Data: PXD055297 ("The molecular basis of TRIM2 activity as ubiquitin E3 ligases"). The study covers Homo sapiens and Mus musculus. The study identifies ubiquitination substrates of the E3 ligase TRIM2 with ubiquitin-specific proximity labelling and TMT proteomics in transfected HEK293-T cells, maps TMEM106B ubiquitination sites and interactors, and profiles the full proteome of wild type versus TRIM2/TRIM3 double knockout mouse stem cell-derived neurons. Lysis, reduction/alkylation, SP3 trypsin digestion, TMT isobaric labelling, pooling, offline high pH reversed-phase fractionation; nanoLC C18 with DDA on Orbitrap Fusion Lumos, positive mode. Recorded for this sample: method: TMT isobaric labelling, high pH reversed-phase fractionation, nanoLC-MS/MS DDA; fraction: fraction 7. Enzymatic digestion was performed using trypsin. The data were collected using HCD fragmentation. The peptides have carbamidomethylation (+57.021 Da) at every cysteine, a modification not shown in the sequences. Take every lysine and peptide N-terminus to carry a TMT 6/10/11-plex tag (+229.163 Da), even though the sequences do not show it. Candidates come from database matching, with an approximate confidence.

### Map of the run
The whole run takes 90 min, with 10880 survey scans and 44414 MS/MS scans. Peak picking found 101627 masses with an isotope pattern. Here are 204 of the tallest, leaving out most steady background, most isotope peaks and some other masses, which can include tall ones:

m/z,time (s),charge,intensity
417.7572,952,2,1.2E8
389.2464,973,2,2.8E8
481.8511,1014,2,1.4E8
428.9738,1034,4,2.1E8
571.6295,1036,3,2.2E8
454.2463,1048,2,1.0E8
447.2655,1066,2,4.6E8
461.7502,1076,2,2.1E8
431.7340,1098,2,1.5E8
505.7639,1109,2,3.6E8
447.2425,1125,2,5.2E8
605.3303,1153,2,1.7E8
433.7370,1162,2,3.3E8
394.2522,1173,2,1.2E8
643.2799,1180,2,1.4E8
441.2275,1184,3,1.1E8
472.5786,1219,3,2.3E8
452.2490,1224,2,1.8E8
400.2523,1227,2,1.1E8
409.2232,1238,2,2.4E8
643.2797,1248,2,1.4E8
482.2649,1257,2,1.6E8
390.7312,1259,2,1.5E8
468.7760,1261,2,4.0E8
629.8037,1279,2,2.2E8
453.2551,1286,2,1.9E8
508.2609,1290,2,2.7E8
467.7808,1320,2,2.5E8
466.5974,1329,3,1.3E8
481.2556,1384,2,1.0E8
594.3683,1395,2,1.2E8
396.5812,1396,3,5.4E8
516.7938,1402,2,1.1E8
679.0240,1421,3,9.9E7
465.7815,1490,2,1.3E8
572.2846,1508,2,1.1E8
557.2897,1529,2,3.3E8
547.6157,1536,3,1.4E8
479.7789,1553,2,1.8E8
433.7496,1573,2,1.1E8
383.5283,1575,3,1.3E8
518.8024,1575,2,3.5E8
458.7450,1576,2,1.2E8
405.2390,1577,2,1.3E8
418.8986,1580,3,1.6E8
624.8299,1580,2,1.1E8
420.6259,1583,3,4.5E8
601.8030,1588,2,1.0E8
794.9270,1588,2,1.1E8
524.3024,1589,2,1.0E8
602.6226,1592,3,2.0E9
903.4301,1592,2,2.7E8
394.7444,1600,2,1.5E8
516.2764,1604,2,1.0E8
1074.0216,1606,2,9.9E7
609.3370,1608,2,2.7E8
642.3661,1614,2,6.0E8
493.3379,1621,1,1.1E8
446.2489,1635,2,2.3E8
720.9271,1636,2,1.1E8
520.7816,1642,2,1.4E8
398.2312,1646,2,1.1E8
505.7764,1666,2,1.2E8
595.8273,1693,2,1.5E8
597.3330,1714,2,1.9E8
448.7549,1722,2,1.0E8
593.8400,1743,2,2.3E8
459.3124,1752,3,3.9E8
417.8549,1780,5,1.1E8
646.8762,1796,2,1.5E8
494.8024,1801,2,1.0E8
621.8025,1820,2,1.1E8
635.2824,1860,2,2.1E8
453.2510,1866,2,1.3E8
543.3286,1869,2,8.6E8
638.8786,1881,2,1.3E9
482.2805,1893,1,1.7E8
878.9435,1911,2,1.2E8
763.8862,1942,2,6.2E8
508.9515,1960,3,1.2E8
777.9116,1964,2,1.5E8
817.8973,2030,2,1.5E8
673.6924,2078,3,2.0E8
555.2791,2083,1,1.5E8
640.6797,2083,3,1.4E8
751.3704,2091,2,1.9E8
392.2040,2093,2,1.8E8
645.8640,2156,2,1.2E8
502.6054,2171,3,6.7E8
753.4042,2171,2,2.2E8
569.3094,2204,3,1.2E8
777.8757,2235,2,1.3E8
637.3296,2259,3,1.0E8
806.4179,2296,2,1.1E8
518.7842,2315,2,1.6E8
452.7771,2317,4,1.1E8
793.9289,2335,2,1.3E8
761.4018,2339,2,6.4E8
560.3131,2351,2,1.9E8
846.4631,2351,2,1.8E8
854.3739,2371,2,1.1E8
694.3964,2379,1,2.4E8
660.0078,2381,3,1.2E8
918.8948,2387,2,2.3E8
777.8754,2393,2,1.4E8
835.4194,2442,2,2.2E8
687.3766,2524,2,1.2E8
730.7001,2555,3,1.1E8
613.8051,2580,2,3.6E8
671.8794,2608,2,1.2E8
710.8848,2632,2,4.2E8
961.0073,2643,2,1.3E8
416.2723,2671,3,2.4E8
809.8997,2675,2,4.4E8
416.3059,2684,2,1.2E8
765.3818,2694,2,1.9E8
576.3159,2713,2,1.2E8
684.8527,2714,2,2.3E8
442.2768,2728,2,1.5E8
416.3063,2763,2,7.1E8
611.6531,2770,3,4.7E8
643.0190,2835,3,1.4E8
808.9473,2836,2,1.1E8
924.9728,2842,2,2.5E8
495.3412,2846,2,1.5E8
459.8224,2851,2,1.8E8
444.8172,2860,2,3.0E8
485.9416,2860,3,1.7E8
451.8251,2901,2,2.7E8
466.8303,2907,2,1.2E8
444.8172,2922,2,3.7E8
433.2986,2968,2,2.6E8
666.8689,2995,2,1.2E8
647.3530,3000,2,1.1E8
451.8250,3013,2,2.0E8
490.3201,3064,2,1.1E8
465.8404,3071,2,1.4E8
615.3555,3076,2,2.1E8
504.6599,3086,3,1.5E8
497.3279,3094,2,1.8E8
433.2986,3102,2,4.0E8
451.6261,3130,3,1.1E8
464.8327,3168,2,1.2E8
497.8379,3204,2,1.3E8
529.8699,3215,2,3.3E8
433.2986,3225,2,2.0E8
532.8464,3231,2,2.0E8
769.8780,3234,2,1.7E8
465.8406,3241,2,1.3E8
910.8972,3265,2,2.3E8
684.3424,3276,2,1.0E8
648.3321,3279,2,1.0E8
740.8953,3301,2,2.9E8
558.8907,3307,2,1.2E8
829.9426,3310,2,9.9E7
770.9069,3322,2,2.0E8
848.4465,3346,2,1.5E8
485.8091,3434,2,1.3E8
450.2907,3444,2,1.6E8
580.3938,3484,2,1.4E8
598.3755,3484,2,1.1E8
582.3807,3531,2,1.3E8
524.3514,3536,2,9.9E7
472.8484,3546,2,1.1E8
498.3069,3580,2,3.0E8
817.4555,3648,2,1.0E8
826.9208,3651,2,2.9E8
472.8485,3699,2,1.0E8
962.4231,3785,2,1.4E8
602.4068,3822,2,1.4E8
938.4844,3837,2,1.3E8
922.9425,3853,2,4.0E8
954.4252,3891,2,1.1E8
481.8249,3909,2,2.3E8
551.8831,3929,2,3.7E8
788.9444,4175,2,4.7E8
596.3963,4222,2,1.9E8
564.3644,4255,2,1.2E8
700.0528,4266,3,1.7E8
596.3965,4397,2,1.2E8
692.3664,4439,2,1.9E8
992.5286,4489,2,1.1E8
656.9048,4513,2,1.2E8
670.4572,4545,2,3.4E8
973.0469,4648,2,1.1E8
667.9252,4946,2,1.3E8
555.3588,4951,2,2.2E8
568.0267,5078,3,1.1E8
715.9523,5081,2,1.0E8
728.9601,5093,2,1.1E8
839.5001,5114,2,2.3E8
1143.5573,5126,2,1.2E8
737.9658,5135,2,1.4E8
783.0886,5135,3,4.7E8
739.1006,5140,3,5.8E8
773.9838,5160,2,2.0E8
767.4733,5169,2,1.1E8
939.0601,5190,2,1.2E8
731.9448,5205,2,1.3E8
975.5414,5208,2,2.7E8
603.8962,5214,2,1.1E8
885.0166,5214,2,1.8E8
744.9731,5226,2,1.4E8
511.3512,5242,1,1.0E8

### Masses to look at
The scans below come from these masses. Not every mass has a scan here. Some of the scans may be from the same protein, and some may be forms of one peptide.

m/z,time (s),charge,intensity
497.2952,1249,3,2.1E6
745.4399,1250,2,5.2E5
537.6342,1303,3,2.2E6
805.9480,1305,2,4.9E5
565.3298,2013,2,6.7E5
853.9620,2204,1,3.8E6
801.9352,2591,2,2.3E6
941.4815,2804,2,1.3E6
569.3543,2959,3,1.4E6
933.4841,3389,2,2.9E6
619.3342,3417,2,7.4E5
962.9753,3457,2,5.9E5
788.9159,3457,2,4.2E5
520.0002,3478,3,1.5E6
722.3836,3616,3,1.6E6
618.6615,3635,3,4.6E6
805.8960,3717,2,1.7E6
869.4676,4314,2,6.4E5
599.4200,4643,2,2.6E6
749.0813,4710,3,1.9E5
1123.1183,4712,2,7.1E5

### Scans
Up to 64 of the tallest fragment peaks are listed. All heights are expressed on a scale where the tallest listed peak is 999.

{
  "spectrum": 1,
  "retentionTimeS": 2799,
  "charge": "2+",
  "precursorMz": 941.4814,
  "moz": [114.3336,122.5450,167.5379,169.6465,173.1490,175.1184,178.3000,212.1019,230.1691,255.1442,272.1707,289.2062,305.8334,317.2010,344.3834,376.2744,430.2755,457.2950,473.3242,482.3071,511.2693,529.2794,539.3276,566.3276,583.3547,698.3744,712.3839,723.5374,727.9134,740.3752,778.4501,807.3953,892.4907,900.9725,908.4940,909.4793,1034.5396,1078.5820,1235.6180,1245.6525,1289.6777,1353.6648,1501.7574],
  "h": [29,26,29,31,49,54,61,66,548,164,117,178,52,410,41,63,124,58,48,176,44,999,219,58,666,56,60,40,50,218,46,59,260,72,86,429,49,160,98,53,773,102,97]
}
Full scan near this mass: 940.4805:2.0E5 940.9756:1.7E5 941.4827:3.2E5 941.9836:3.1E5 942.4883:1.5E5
Peptide: SPDPNPVM(ox)TDTPIPR
Conf.: 99%
Marked peaks:
175.1184  y1
272.1707  y2
482.3071  y4
583.3547  y5
698.3744  y6
317.2010  b1
529.2794  b3
740.3752  b5
255.1442  y2-NH3
566.3276  y5-NH3
1078.5820  y10-CH4SO
1289.6777  y12-CH4SO
1501.7574  y14-CH4SO
511.2693  b3-H2O
289.2062  a1
712.3839  a5
909.4793  precursor-CH4SO++
212.1019  internal-PN
230.1691  intact tag

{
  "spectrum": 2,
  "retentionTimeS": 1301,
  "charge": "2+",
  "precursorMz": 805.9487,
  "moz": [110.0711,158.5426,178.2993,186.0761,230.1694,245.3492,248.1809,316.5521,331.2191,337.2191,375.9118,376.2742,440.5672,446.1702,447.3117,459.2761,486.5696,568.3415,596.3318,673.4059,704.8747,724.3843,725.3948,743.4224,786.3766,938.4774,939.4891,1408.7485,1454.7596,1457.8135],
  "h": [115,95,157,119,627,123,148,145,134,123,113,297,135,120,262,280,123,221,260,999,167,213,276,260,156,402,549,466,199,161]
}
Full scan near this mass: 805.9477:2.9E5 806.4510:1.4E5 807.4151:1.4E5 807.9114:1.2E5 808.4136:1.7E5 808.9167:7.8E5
Peptide: TQHQVDPEAK
Conf.: 99%
Marked peaks:
376.2742  y1
447.3117  y2
673.4059  y4
331.2191  b1
459.2761  b2
596.3318  b3
724.3843  b4
938.4774  b6
568.3415  a3
110.0711  H immonium
230.1694  intact tag

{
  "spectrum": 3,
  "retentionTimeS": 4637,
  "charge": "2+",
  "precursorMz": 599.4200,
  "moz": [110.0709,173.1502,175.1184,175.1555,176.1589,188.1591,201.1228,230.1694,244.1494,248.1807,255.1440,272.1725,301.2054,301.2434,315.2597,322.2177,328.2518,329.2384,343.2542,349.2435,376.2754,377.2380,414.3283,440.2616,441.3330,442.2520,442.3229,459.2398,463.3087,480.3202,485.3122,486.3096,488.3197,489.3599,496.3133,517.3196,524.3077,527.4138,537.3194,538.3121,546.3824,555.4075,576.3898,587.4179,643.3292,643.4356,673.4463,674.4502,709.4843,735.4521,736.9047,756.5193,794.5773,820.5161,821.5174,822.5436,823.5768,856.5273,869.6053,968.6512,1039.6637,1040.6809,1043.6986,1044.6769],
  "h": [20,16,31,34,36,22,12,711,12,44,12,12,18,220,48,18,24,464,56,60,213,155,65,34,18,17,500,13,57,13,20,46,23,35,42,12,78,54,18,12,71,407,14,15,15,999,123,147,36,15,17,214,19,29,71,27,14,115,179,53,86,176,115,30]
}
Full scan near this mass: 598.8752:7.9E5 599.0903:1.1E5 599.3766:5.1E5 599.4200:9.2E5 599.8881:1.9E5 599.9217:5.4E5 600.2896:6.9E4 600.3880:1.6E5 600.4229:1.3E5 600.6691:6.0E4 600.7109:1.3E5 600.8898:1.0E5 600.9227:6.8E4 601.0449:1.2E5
Peptide: VILPGLK
Conf.: 98%
Marked peaks:
376.2754  y1
489.3599  y2
546.3824  y3
643.4356  y4
322.2177  y4++
756.5193  y5
869.6053  y6
329.2384  b1
442.3229  b2
555.4075  b3
709.4843  b5
301.2434  a1
414.3283  a2
527.4138  a3
230.1694  intact tag

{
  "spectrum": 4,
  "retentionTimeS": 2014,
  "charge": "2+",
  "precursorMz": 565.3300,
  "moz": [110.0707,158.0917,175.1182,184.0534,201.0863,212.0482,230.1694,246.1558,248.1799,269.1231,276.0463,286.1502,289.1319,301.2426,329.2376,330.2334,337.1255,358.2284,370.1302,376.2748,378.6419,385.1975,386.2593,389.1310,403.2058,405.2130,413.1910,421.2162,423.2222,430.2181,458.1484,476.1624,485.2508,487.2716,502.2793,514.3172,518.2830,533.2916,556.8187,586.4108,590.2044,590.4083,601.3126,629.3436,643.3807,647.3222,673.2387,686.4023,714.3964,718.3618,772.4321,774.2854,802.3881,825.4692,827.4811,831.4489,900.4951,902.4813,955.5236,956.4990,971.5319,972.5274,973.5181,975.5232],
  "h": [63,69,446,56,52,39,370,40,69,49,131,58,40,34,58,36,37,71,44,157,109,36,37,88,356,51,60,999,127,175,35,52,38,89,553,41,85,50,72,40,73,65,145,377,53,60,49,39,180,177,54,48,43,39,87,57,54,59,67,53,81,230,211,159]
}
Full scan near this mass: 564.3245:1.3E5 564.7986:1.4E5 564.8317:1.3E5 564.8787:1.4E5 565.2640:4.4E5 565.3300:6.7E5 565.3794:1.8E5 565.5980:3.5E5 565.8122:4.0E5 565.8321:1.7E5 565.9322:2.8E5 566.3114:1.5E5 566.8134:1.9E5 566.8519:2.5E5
Peptide: QENLLQR
Conf.: 98%
Marked peaks:
175.1182  y1
643.3807  y5
772.4321  y6
358.2284  b1
487.2716  b2
601.3126  b3
714.3964  b4
827.4811  b5
158.0917  y1-NH3
286.1502  y2-NH3
330.2334  a1
686.4023  a4
556.8187  precursor-NH3++
230.1694  intact tag
Likely also present: VGQDPVMR (2+), giving b2 386.2593, y4 502.2793, b3 514.3172, b4 629.3436, y7 802.3881, b6 825.4692, b7 956.4990

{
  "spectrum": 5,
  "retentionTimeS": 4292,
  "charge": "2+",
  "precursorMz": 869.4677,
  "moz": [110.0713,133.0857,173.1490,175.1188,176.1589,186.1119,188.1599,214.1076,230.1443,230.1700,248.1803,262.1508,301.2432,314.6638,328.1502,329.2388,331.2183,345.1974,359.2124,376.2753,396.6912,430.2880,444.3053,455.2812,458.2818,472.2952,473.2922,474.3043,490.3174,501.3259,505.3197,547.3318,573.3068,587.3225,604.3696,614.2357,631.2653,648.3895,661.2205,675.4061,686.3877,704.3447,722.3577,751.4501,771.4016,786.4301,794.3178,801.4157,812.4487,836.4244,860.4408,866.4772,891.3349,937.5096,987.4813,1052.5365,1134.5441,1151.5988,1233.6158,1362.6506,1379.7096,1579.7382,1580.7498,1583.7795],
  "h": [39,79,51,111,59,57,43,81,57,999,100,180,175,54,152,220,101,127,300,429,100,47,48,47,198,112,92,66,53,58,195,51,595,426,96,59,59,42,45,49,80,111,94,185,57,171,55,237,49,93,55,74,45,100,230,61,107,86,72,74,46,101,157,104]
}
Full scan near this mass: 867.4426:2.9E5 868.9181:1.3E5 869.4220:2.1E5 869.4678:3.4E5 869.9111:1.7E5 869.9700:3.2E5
Peptide: ELDVDADFVEK
Conf.: 99%
Marked peaks:
376.2753  y1
505.3197  y2
751.4501  y4
866.4772  y5
937.5096  y6
1052.5365  y7
1151.5988  y8
1379.7096  y10
359.2124  b1
472.2952  b2
587.3225  b3
686.3877  b4
801.4157  b5
987.4813  b7
1134.5441  b8
1233.6158  b9
1362.6506  b10
331.2183  a1
444.3053  a2
230.1700  intact tag

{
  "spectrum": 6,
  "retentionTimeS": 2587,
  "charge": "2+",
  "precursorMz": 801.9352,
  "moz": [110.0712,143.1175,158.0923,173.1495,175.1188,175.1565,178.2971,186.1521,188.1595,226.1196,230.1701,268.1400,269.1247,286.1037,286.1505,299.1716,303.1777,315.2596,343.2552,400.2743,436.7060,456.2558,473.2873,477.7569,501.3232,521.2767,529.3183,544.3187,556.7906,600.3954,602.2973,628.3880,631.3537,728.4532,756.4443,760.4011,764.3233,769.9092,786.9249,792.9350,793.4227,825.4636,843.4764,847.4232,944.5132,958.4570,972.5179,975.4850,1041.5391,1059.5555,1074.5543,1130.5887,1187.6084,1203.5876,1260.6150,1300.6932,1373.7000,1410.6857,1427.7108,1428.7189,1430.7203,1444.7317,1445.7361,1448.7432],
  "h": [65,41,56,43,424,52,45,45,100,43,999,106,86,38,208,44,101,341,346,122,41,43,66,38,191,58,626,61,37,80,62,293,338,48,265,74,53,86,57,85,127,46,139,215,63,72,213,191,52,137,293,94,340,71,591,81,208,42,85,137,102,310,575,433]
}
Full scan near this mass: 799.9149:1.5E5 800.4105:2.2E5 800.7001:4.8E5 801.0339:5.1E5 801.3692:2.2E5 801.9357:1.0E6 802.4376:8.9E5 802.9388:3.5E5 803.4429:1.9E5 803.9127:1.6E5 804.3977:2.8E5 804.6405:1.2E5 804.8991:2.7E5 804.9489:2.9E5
Peptide: LGEVQSESAGIQR
Conf.: 99%
Marked peaks:
175.1188  y1
303.1777  y2
473.2873  y4
544.3187  y5
631.3537  y6
760.4011  y7
847.4232  y8
975.4850  y9
1074.5543  y10
1203.5876  y11
602.2973  y11++
1260.6150  y12
343.2552  b1
400.2743  b2
529.3183  b3
628.3880  b4
756.4443  b5
843.4764  b6
972.5179  b7
1059.5555  b8
1130.5887  b9
1187.6084  b10
1300.6932  b11
158.0923  y1-NH3
286.1505  y2-NH3
456.2558  y4-NH3
958.4570  y9-NH3
825.4636  b6-H2O
1041.5391  b8-H2O
315.2596  a1
501.3232  a3
600.3954  a4
728.4532  a5
792.9350  precursor-H2O++
793.4227  precursor-NH3++
299.1716  internal-GIQ
230.1701  intact tag

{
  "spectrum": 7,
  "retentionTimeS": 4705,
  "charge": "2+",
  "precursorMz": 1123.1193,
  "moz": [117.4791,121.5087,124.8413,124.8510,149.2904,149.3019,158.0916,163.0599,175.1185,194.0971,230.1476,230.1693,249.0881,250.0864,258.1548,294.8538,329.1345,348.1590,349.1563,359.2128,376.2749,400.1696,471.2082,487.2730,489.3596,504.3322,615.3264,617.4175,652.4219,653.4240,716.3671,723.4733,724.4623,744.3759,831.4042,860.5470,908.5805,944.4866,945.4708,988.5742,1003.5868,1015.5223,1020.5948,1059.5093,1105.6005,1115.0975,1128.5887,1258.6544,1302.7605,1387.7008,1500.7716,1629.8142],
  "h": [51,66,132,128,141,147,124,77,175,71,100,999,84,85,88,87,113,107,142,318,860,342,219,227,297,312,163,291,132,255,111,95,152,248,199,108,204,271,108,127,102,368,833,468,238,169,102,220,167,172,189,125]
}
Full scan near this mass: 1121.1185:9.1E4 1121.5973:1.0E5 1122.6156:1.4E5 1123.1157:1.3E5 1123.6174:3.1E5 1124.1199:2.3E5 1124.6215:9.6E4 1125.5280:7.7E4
Peptide: EQQESLALEELELQK
Conf.: 99%
Marked peaks:
376.2749  y1
504.3322  y2
617.4175  y3
988.5742  y6
359.2128  b1
487.2730  b2
615.3264  b3
744.3759  b4
831.4042  b5
944.4866  b6
1015.5223  b7
230.1693  intact tag

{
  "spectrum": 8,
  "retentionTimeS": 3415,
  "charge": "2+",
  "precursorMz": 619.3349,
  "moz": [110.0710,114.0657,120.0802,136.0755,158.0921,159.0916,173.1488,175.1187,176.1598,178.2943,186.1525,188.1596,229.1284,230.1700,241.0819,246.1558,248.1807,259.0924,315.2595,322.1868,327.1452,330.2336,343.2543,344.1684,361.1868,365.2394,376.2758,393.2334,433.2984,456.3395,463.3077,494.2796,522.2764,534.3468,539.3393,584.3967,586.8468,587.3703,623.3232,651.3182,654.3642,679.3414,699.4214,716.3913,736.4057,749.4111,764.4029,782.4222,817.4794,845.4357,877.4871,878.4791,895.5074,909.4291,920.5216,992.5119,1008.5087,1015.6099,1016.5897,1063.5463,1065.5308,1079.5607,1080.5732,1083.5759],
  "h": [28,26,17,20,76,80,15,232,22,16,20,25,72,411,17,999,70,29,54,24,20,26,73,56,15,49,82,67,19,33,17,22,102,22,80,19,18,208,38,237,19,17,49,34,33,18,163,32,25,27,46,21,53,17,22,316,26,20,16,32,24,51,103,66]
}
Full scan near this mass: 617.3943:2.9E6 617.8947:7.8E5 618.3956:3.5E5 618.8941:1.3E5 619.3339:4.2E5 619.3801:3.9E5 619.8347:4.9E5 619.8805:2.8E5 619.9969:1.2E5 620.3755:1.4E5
Peptide: YEEILDAR
Conf.: 99%
Marked peaks:
175.1187  y1
246.1558  y2
361.1868  y3
716.3913  y6
845.4357  y7
393.2334  b1
522.2764  b2
651.3182  b3
764.4029  b4
877.4871  b5
992.5119  b6
1063.5463  b7
158.0921  y1-NH3
229.1284  y2-NH3
365.2394  a1
494.2796  a2
623.3232  a3
736.4057  a4
241.0819  internal-EE-H2O
259.0924  internal-EE
136.0755  Y immonium
230.1700  intact tag

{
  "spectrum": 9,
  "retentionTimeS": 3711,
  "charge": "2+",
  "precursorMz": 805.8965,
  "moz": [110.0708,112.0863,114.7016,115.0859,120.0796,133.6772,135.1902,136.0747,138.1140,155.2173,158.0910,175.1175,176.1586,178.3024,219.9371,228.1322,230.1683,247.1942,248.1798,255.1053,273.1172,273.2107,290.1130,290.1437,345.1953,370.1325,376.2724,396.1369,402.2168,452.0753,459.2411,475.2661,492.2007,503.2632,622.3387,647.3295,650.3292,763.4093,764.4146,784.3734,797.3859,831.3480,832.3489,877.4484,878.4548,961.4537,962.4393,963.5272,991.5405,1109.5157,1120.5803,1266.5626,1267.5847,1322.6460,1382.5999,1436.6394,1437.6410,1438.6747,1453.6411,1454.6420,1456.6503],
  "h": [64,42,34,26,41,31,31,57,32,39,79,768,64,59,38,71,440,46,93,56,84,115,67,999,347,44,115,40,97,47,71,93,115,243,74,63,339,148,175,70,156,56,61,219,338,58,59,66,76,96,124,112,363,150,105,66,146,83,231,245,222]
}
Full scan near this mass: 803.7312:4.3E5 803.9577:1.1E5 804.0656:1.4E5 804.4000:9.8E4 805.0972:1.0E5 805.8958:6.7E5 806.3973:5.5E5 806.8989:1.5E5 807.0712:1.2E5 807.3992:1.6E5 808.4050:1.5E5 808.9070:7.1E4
Peptide: DGTFLNLESDDR
Conf.: 99%
Marked peaks:
175.1175  y1
290.1437  y2
492.2007  y4
961.4537  y8
345.1953  b1
402.2168  b2
503.2632  b3
650.3292  b4
763.4093  b5
877.4484  b6
158.0910  y1-NH3
273.1172  y2-NH3
831.3480  y7-NH3
475.2661  a3
622.3387  a4
797.3859  precursor-NH3++
228.1322  internal-LN
112.0863  R-NH3 immonium
120.0796  F immonium
230.1683  intact tag

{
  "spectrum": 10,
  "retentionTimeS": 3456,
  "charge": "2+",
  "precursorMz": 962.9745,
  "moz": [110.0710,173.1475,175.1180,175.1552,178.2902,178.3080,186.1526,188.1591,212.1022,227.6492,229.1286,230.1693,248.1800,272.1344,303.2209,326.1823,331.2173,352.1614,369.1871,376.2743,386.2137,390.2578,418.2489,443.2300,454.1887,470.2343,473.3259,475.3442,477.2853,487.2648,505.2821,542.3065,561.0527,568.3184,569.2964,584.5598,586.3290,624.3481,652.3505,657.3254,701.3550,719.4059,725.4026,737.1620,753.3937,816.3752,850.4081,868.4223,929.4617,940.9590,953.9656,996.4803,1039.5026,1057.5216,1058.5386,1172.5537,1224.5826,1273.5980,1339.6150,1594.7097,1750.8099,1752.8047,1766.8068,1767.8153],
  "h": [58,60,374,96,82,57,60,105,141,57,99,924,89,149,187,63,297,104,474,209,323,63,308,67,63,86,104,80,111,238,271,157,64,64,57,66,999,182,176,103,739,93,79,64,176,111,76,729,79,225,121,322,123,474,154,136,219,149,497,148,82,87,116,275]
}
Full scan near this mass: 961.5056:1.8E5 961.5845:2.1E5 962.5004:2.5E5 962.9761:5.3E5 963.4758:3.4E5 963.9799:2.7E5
Peptide: TSSFTDQLDDVTPNR
Conf.: 99%
Marked peaks:
175.1180  y1
386.2137  y3
487.2648  y4
586.3290  y5
701.3550  y6
816.3752  y7
929.4617  y8
1057.5216  y9
1172.5537  y10
1273.5980  y11
1594.7097  y14
331.2173  b1
418.2489  b2
505.2821  b3
652.3505  b4
753.3937  b5
868.4223  b6
996.4803  b7
1224.5826  b9
1339.6150  b10
1750.8099  b14
272.1344  y2-NH3
369.1871  y3-NH3
470.2343  y4-NH3
568.3184  y5-H2O
569.2964  y5-NH3
1039.5026  y9-H2O
850.4081  b6-H2O
303.2209  a1
390.2578  a2
477.2853  a3
725.4026  a5
953.9656  precursor-H2O++
212.1022  internal-PN
230.1693  intact tag

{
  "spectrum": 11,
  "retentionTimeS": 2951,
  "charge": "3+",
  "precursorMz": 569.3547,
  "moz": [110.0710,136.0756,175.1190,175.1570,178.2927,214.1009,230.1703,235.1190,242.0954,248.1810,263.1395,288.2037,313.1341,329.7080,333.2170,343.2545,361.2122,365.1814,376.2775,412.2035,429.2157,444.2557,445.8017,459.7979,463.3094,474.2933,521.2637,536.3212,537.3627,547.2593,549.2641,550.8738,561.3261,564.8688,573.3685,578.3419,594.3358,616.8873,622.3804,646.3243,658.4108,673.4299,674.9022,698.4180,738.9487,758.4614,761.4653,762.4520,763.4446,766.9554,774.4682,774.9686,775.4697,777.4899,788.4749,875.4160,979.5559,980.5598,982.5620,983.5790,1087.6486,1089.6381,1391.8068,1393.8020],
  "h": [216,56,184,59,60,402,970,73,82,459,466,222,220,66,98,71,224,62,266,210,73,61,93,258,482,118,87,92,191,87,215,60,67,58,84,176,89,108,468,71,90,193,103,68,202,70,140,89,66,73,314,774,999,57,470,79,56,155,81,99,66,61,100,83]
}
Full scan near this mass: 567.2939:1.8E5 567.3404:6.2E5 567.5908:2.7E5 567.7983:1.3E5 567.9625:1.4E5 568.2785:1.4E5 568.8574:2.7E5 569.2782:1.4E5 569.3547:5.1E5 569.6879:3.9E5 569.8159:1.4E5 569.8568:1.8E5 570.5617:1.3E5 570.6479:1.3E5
Peptide: MISKPIDSK
Conf.: 99%
Marked peaks:
376.2775  y1
463.3094  y2
578.3419  y3
788.4749  y5
573.3685  y6++
616.8873  y7++
673.4299  y8++
361.2122  b1
474.2933  b2
561.3261  b3
459.7979  b4++
564.8688  b6++
622.3804  b7++
333.2170  a1
230.1703  intact tag

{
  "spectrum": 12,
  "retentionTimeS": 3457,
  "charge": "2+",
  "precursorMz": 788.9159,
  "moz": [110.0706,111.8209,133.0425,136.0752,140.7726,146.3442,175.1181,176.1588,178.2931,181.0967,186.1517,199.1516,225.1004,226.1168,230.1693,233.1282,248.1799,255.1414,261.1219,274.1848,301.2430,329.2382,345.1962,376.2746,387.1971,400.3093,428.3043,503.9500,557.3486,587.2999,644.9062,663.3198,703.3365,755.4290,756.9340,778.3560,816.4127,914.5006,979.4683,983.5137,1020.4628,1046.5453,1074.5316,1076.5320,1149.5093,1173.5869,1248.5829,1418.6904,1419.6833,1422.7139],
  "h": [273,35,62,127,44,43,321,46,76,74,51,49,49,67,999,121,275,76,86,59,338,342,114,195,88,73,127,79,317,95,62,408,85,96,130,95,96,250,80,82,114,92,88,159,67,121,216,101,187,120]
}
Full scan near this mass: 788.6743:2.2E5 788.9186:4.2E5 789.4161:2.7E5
Peptide: VVELEDCVTQR
Conf.: 99%
Marked peaks:
175.1181  y1
663.3198  y5
778.3560  y6
1020.4628  y8
1149.5093  y9
1248.5829  y10
329.2382  b1
428.3043  b2
557.3486  b3
914.5006  b6
1074.5316  b7
1173.5869  b8
387.1971  y3-NH3
301.2430  a1
400.3093  a2
133.0425  C(cam) immonium
230.1693  intact tag

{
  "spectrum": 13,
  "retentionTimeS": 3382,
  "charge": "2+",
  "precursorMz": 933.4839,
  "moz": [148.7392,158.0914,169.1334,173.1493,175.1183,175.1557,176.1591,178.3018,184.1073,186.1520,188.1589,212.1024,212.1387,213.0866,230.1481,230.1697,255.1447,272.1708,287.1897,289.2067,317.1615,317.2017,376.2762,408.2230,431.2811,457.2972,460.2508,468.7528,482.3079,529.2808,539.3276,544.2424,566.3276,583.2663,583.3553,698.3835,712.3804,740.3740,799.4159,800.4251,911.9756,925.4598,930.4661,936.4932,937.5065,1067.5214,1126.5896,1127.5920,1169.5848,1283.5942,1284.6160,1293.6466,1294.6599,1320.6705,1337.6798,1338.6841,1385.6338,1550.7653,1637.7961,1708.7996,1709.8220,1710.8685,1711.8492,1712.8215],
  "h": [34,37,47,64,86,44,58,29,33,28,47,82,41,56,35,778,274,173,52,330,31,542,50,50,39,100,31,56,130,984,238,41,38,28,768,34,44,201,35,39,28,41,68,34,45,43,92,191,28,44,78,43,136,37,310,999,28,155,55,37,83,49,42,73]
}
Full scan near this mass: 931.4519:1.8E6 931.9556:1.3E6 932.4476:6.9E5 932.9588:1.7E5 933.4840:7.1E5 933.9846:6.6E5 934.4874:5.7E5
Against scan 1, this peptide measures about 16.00 Da lighter. Recurring here: that scan's b1, b3, b5, y1, y2, y4, y5 and y6.
Peptide: SPDPNPVMTDTPIPR
Conf.: 99%
Marked peaks:
175.1183  y1
272.1708  y2
482.3079  y4
583.3553  y5
698.3835  y6
930.4661  y8
1126.5896  y10
1337.6798  y12
317.2017  b1
529.2808  b3
740.3740  b5
936.4932  b7
1067.5214  b8
1283.5942  b10
158.0914  y1-NH3
255.1447  y2-NH3
566.3276  y5-NH3
1320.6705  y12-NH3
289.2067  a1
712.3804  a5
184.1073  internal-PN-CO
212.1024  internal-PN
213.0866  internal-PD
408.2230  internal-PNPV
544.2424  internal-PVMTD
230.1697  intact tag

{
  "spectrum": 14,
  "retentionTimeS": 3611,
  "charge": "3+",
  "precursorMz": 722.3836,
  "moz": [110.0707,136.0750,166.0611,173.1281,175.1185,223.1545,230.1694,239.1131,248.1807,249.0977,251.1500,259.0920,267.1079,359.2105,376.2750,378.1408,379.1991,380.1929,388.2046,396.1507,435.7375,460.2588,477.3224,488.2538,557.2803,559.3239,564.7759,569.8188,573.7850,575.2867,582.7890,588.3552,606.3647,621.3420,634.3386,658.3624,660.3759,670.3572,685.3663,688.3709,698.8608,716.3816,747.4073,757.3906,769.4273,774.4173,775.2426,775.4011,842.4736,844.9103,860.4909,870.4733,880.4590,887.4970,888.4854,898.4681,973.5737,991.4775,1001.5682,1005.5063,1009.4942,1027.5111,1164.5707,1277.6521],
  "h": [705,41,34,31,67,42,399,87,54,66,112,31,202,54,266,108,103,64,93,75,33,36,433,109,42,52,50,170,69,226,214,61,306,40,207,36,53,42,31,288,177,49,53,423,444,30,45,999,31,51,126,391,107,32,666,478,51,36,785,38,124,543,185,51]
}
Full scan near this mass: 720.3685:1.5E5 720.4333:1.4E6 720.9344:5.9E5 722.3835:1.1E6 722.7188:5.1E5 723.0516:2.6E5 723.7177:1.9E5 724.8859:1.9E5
Peptide: EESISILHEEYETK
Conf.: 99%
Marked peaks:
376.2750  y1
477.3224  y2
606.3647  y3
769.4273  y4
898.4681  y5
1027.5111  y6
1164.5707  y7
582.7890  y7++
1277.6521  y8
359.2105  b1
488.2538  b2
575.2867  b3
688.3709  b4
775.4011  b5
888.4854  b6
1001.5682  b7
569.8188  b8++
634.3386  b9++
698.8608  b10++
844.9103  b12++
588.3552  y3-H2O
880.4590  y5-H2O
1009.4942  y6-H2O
573.7850  y7-H2O++
557.2803  b3-H2O
670.3572  b4-H2O
757.3906  b5-H2O
870.4733  b6-H2O
460.2588  a2
660.3759  a4
747.4073  a5
860.4909  a6
973.5737  a7
716.3816  precursor-H2O+++
223.1545  internal-LH-CO
239.1131  internal-HE-CO
249.0977  internal-HE-H2O
251.1500  internal-LH
259.0920  internal-EE
267.1079  internal-HE
378.1408  internal-HEE-H2O
380.1929  internal-LHE
396.1507  internal-HEE
110.0707  H immonium
136.0750  Y immonium
230.1694  intact tag

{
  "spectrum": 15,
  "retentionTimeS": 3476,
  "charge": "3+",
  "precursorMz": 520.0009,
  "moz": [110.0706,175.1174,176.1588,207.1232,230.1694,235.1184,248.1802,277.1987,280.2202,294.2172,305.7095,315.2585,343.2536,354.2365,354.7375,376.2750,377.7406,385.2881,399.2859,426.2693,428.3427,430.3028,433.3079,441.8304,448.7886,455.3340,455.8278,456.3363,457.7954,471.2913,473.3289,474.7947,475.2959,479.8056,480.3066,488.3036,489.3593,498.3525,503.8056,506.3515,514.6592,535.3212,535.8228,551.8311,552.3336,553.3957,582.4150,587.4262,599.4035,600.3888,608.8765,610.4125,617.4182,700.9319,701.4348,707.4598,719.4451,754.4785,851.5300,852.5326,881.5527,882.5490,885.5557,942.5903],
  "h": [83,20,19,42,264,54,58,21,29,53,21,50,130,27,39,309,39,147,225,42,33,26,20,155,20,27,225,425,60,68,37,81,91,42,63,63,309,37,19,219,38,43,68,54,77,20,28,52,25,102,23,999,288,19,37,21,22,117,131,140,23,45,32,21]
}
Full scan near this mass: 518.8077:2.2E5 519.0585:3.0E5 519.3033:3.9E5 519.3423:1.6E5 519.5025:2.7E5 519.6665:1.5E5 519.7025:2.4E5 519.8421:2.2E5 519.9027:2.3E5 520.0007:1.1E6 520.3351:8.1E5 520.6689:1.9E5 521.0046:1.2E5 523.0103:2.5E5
Peptide: LLPGPPHQLK
Conf.: 99%
Marked peaks:
376.2750  y1
489.3593  y2
617.4182  y3
754.4785  y4
377.7406  y4++
851.5300  y5
426.2693  y5++
474.7947  y6++
551.8311  y8++
343.2536  b1
456.3363  b2
553.3957  b3
610.4125  b4
707.4598  b5
471.2913  b7++
535.3212  b8++
599.4035  y3-H2O
600.3888  y3-NH3
315.2585  a1
428.3427  a2
582.4150  a4
207.1232  internal-PH-CO
235.1184  internal-PH
110.0706  H immonium
230.1694  intact tag
475.2959  y6++ iso1
852.5326  y5 iso1

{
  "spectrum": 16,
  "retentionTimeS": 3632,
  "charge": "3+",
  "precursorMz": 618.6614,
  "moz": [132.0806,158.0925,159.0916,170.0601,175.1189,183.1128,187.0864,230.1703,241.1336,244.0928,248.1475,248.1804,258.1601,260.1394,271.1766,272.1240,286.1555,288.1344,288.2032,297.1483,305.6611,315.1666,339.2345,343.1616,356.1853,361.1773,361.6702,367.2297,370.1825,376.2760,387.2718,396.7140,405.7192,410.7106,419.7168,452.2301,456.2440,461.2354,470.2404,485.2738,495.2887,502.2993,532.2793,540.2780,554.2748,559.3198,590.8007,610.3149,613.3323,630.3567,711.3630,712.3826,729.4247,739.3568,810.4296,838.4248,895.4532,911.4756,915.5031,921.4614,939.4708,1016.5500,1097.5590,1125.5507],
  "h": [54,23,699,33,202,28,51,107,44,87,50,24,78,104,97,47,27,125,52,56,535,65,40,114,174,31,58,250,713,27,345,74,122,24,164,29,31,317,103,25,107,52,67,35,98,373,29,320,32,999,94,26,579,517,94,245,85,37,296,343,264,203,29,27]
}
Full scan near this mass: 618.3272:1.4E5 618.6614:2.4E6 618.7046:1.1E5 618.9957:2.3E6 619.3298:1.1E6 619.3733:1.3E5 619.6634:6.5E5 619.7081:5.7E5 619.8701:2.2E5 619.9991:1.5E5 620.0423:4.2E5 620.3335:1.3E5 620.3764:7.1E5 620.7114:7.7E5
Peptide: HQDEVTWVAGDVIR
Conf.: 99%
Marked peaks:
175.1189  y1
288.2032  y2
387.2718  y3
502.2993  y4
559.3198  y5
630.3567  y6
729.4247  y7
915.5031  y8
1016.5500  y9
367.2297  b1
495.2887  b2
248.1475  b2++
610.3149  b3
305.6611  b3++
739.3568  b4
370.1825  b4++
838.4248  b5
419.7168  b5++
939.4708  b6
470.2404  b6++
1125.5507  b7
158.0925  y1-NH3
271.1766  y2-NH3
485.2738  y4-NH3
613.3323  y6-NH3
297.1483  b3-NH3++
361.1773  b4-H2O++
361.6702  b4-NH3++
410.7106  b5-H2O++
921.4614  b6-H2O
461.2354  b6-H2O++
554.2748  b7-H2O++
339.2345  a1
711.3630  a4
810.4296  a5
911.4756  a6
1097.5590  a7
244.0928  internal-QD
258.1601  internal-WV-CO
260.1394  internal-TW-CO
272.1240  internal-GDV
286.1555  internal-WV
288.1344  internal-TW
343.1616  internal-VAGD
159.0916  W immonium
230.1703  intact tag

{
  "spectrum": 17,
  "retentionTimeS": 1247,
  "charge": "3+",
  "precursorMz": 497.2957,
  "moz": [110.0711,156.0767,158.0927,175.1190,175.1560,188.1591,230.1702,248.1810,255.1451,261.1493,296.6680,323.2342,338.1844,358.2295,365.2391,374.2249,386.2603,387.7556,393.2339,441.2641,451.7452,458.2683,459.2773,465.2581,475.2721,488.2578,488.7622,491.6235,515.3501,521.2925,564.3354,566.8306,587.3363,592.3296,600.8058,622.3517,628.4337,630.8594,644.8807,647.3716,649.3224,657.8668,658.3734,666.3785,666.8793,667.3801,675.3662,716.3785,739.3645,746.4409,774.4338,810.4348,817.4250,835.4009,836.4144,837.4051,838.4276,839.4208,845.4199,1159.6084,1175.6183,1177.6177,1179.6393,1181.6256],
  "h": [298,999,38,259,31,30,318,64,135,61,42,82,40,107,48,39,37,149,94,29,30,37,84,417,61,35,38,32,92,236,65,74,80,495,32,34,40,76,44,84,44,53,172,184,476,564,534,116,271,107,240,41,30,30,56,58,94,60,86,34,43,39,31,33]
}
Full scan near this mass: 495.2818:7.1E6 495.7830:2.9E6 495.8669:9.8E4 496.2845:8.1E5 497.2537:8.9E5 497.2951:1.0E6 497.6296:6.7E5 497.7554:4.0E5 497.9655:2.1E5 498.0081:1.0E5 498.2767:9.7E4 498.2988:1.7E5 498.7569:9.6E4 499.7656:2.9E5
Peptide: QTQEEIKR
Conf.: 99%
Marked peaks:
175.1190  y1
323.2342  y3++
387.7556  y4++
566.8306  y7++
358.2295  b1
459.2773  b2
587.3363  b3
716.3785  b4
845.4199  b5
158.0927  y1-NH3
515.3501  y2-NH3
628.4337  y3-NH3
441.2641  b2-H2O
817.4250  a5
491.6235  precursor-NH3+++
230.1702  intact tag

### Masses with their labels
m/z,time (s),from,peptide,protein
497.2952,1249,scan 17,QTQEEIKR,Osbpl8
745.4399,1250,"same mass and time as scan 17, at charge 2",QTQEEIKR,Osbpl8
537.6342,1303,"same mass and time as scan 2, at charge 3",TQHQVDPEAK,Ppil2
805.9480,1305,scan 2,TQHQVDPEAK,Ppil2
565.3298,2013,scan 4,QENLLQR,Golga4
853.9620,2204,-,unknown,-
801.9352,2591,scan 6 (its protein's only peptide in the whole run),LGEVQSESAGIQR,Plekha5 (rests on one peptide)
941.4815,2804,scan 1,SPDPNPVM(ox)TDTPIPR,Neo1
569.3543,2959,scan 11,MISKPIDSK,Smchd1
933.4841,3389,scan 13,SPDPNPVMTDTPIPR,Neo1
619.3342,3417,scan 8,YEEILDAR,Golga4
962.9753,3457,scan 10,TSSFTDQLDDVTPNR,Golga4
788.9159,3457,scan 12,VVELEDCVTQR,Golga4
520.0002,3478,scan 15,LLPGPPHQLK,Smchd1
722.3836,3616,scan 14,EESISILHEEYETK,Golga4
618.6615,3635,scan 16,HQDEVTWVAGDVIR,Smchd1
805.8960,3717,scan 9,DGTFLNLESDDR,Neo1
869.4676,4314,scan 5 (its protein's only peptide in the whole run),ELDVDADFVEK,Nrbf2 (rests on one peptide)
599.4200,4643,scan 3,VILPGLK,Smchd1
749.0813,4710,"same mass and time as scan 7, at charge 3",EQQESLALEELELQK,Golga4
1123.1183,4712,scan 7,EQQESLALEELELQK,Golga4

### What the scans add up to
- Scans 1, 9 and 13: 2 peptides of Neogenin (Neo1, P97798). These scans cover residues 100-111 and 1209-1223 of its 1492 residues.
- Scans 3, 11, 15 and 16: 4 peptides of Structural maintenance of chromosomes flexible hinge domain-containing protein 1 (Smchd1, Q6P5D8). These scans cover residues 252-260, 906-912, 922-931 and 1055-1068 of its 2007 residues.
- Scans 4, 7, 8, 10, 12 and 14: 6 peptides of Golgin subfamily A member 4 (Golga4, Q91VW5). These scans cover residues 39-53, 311-317, 550-564, 951-964, 1542-1552 and 2070-2077 of its 2238 residues.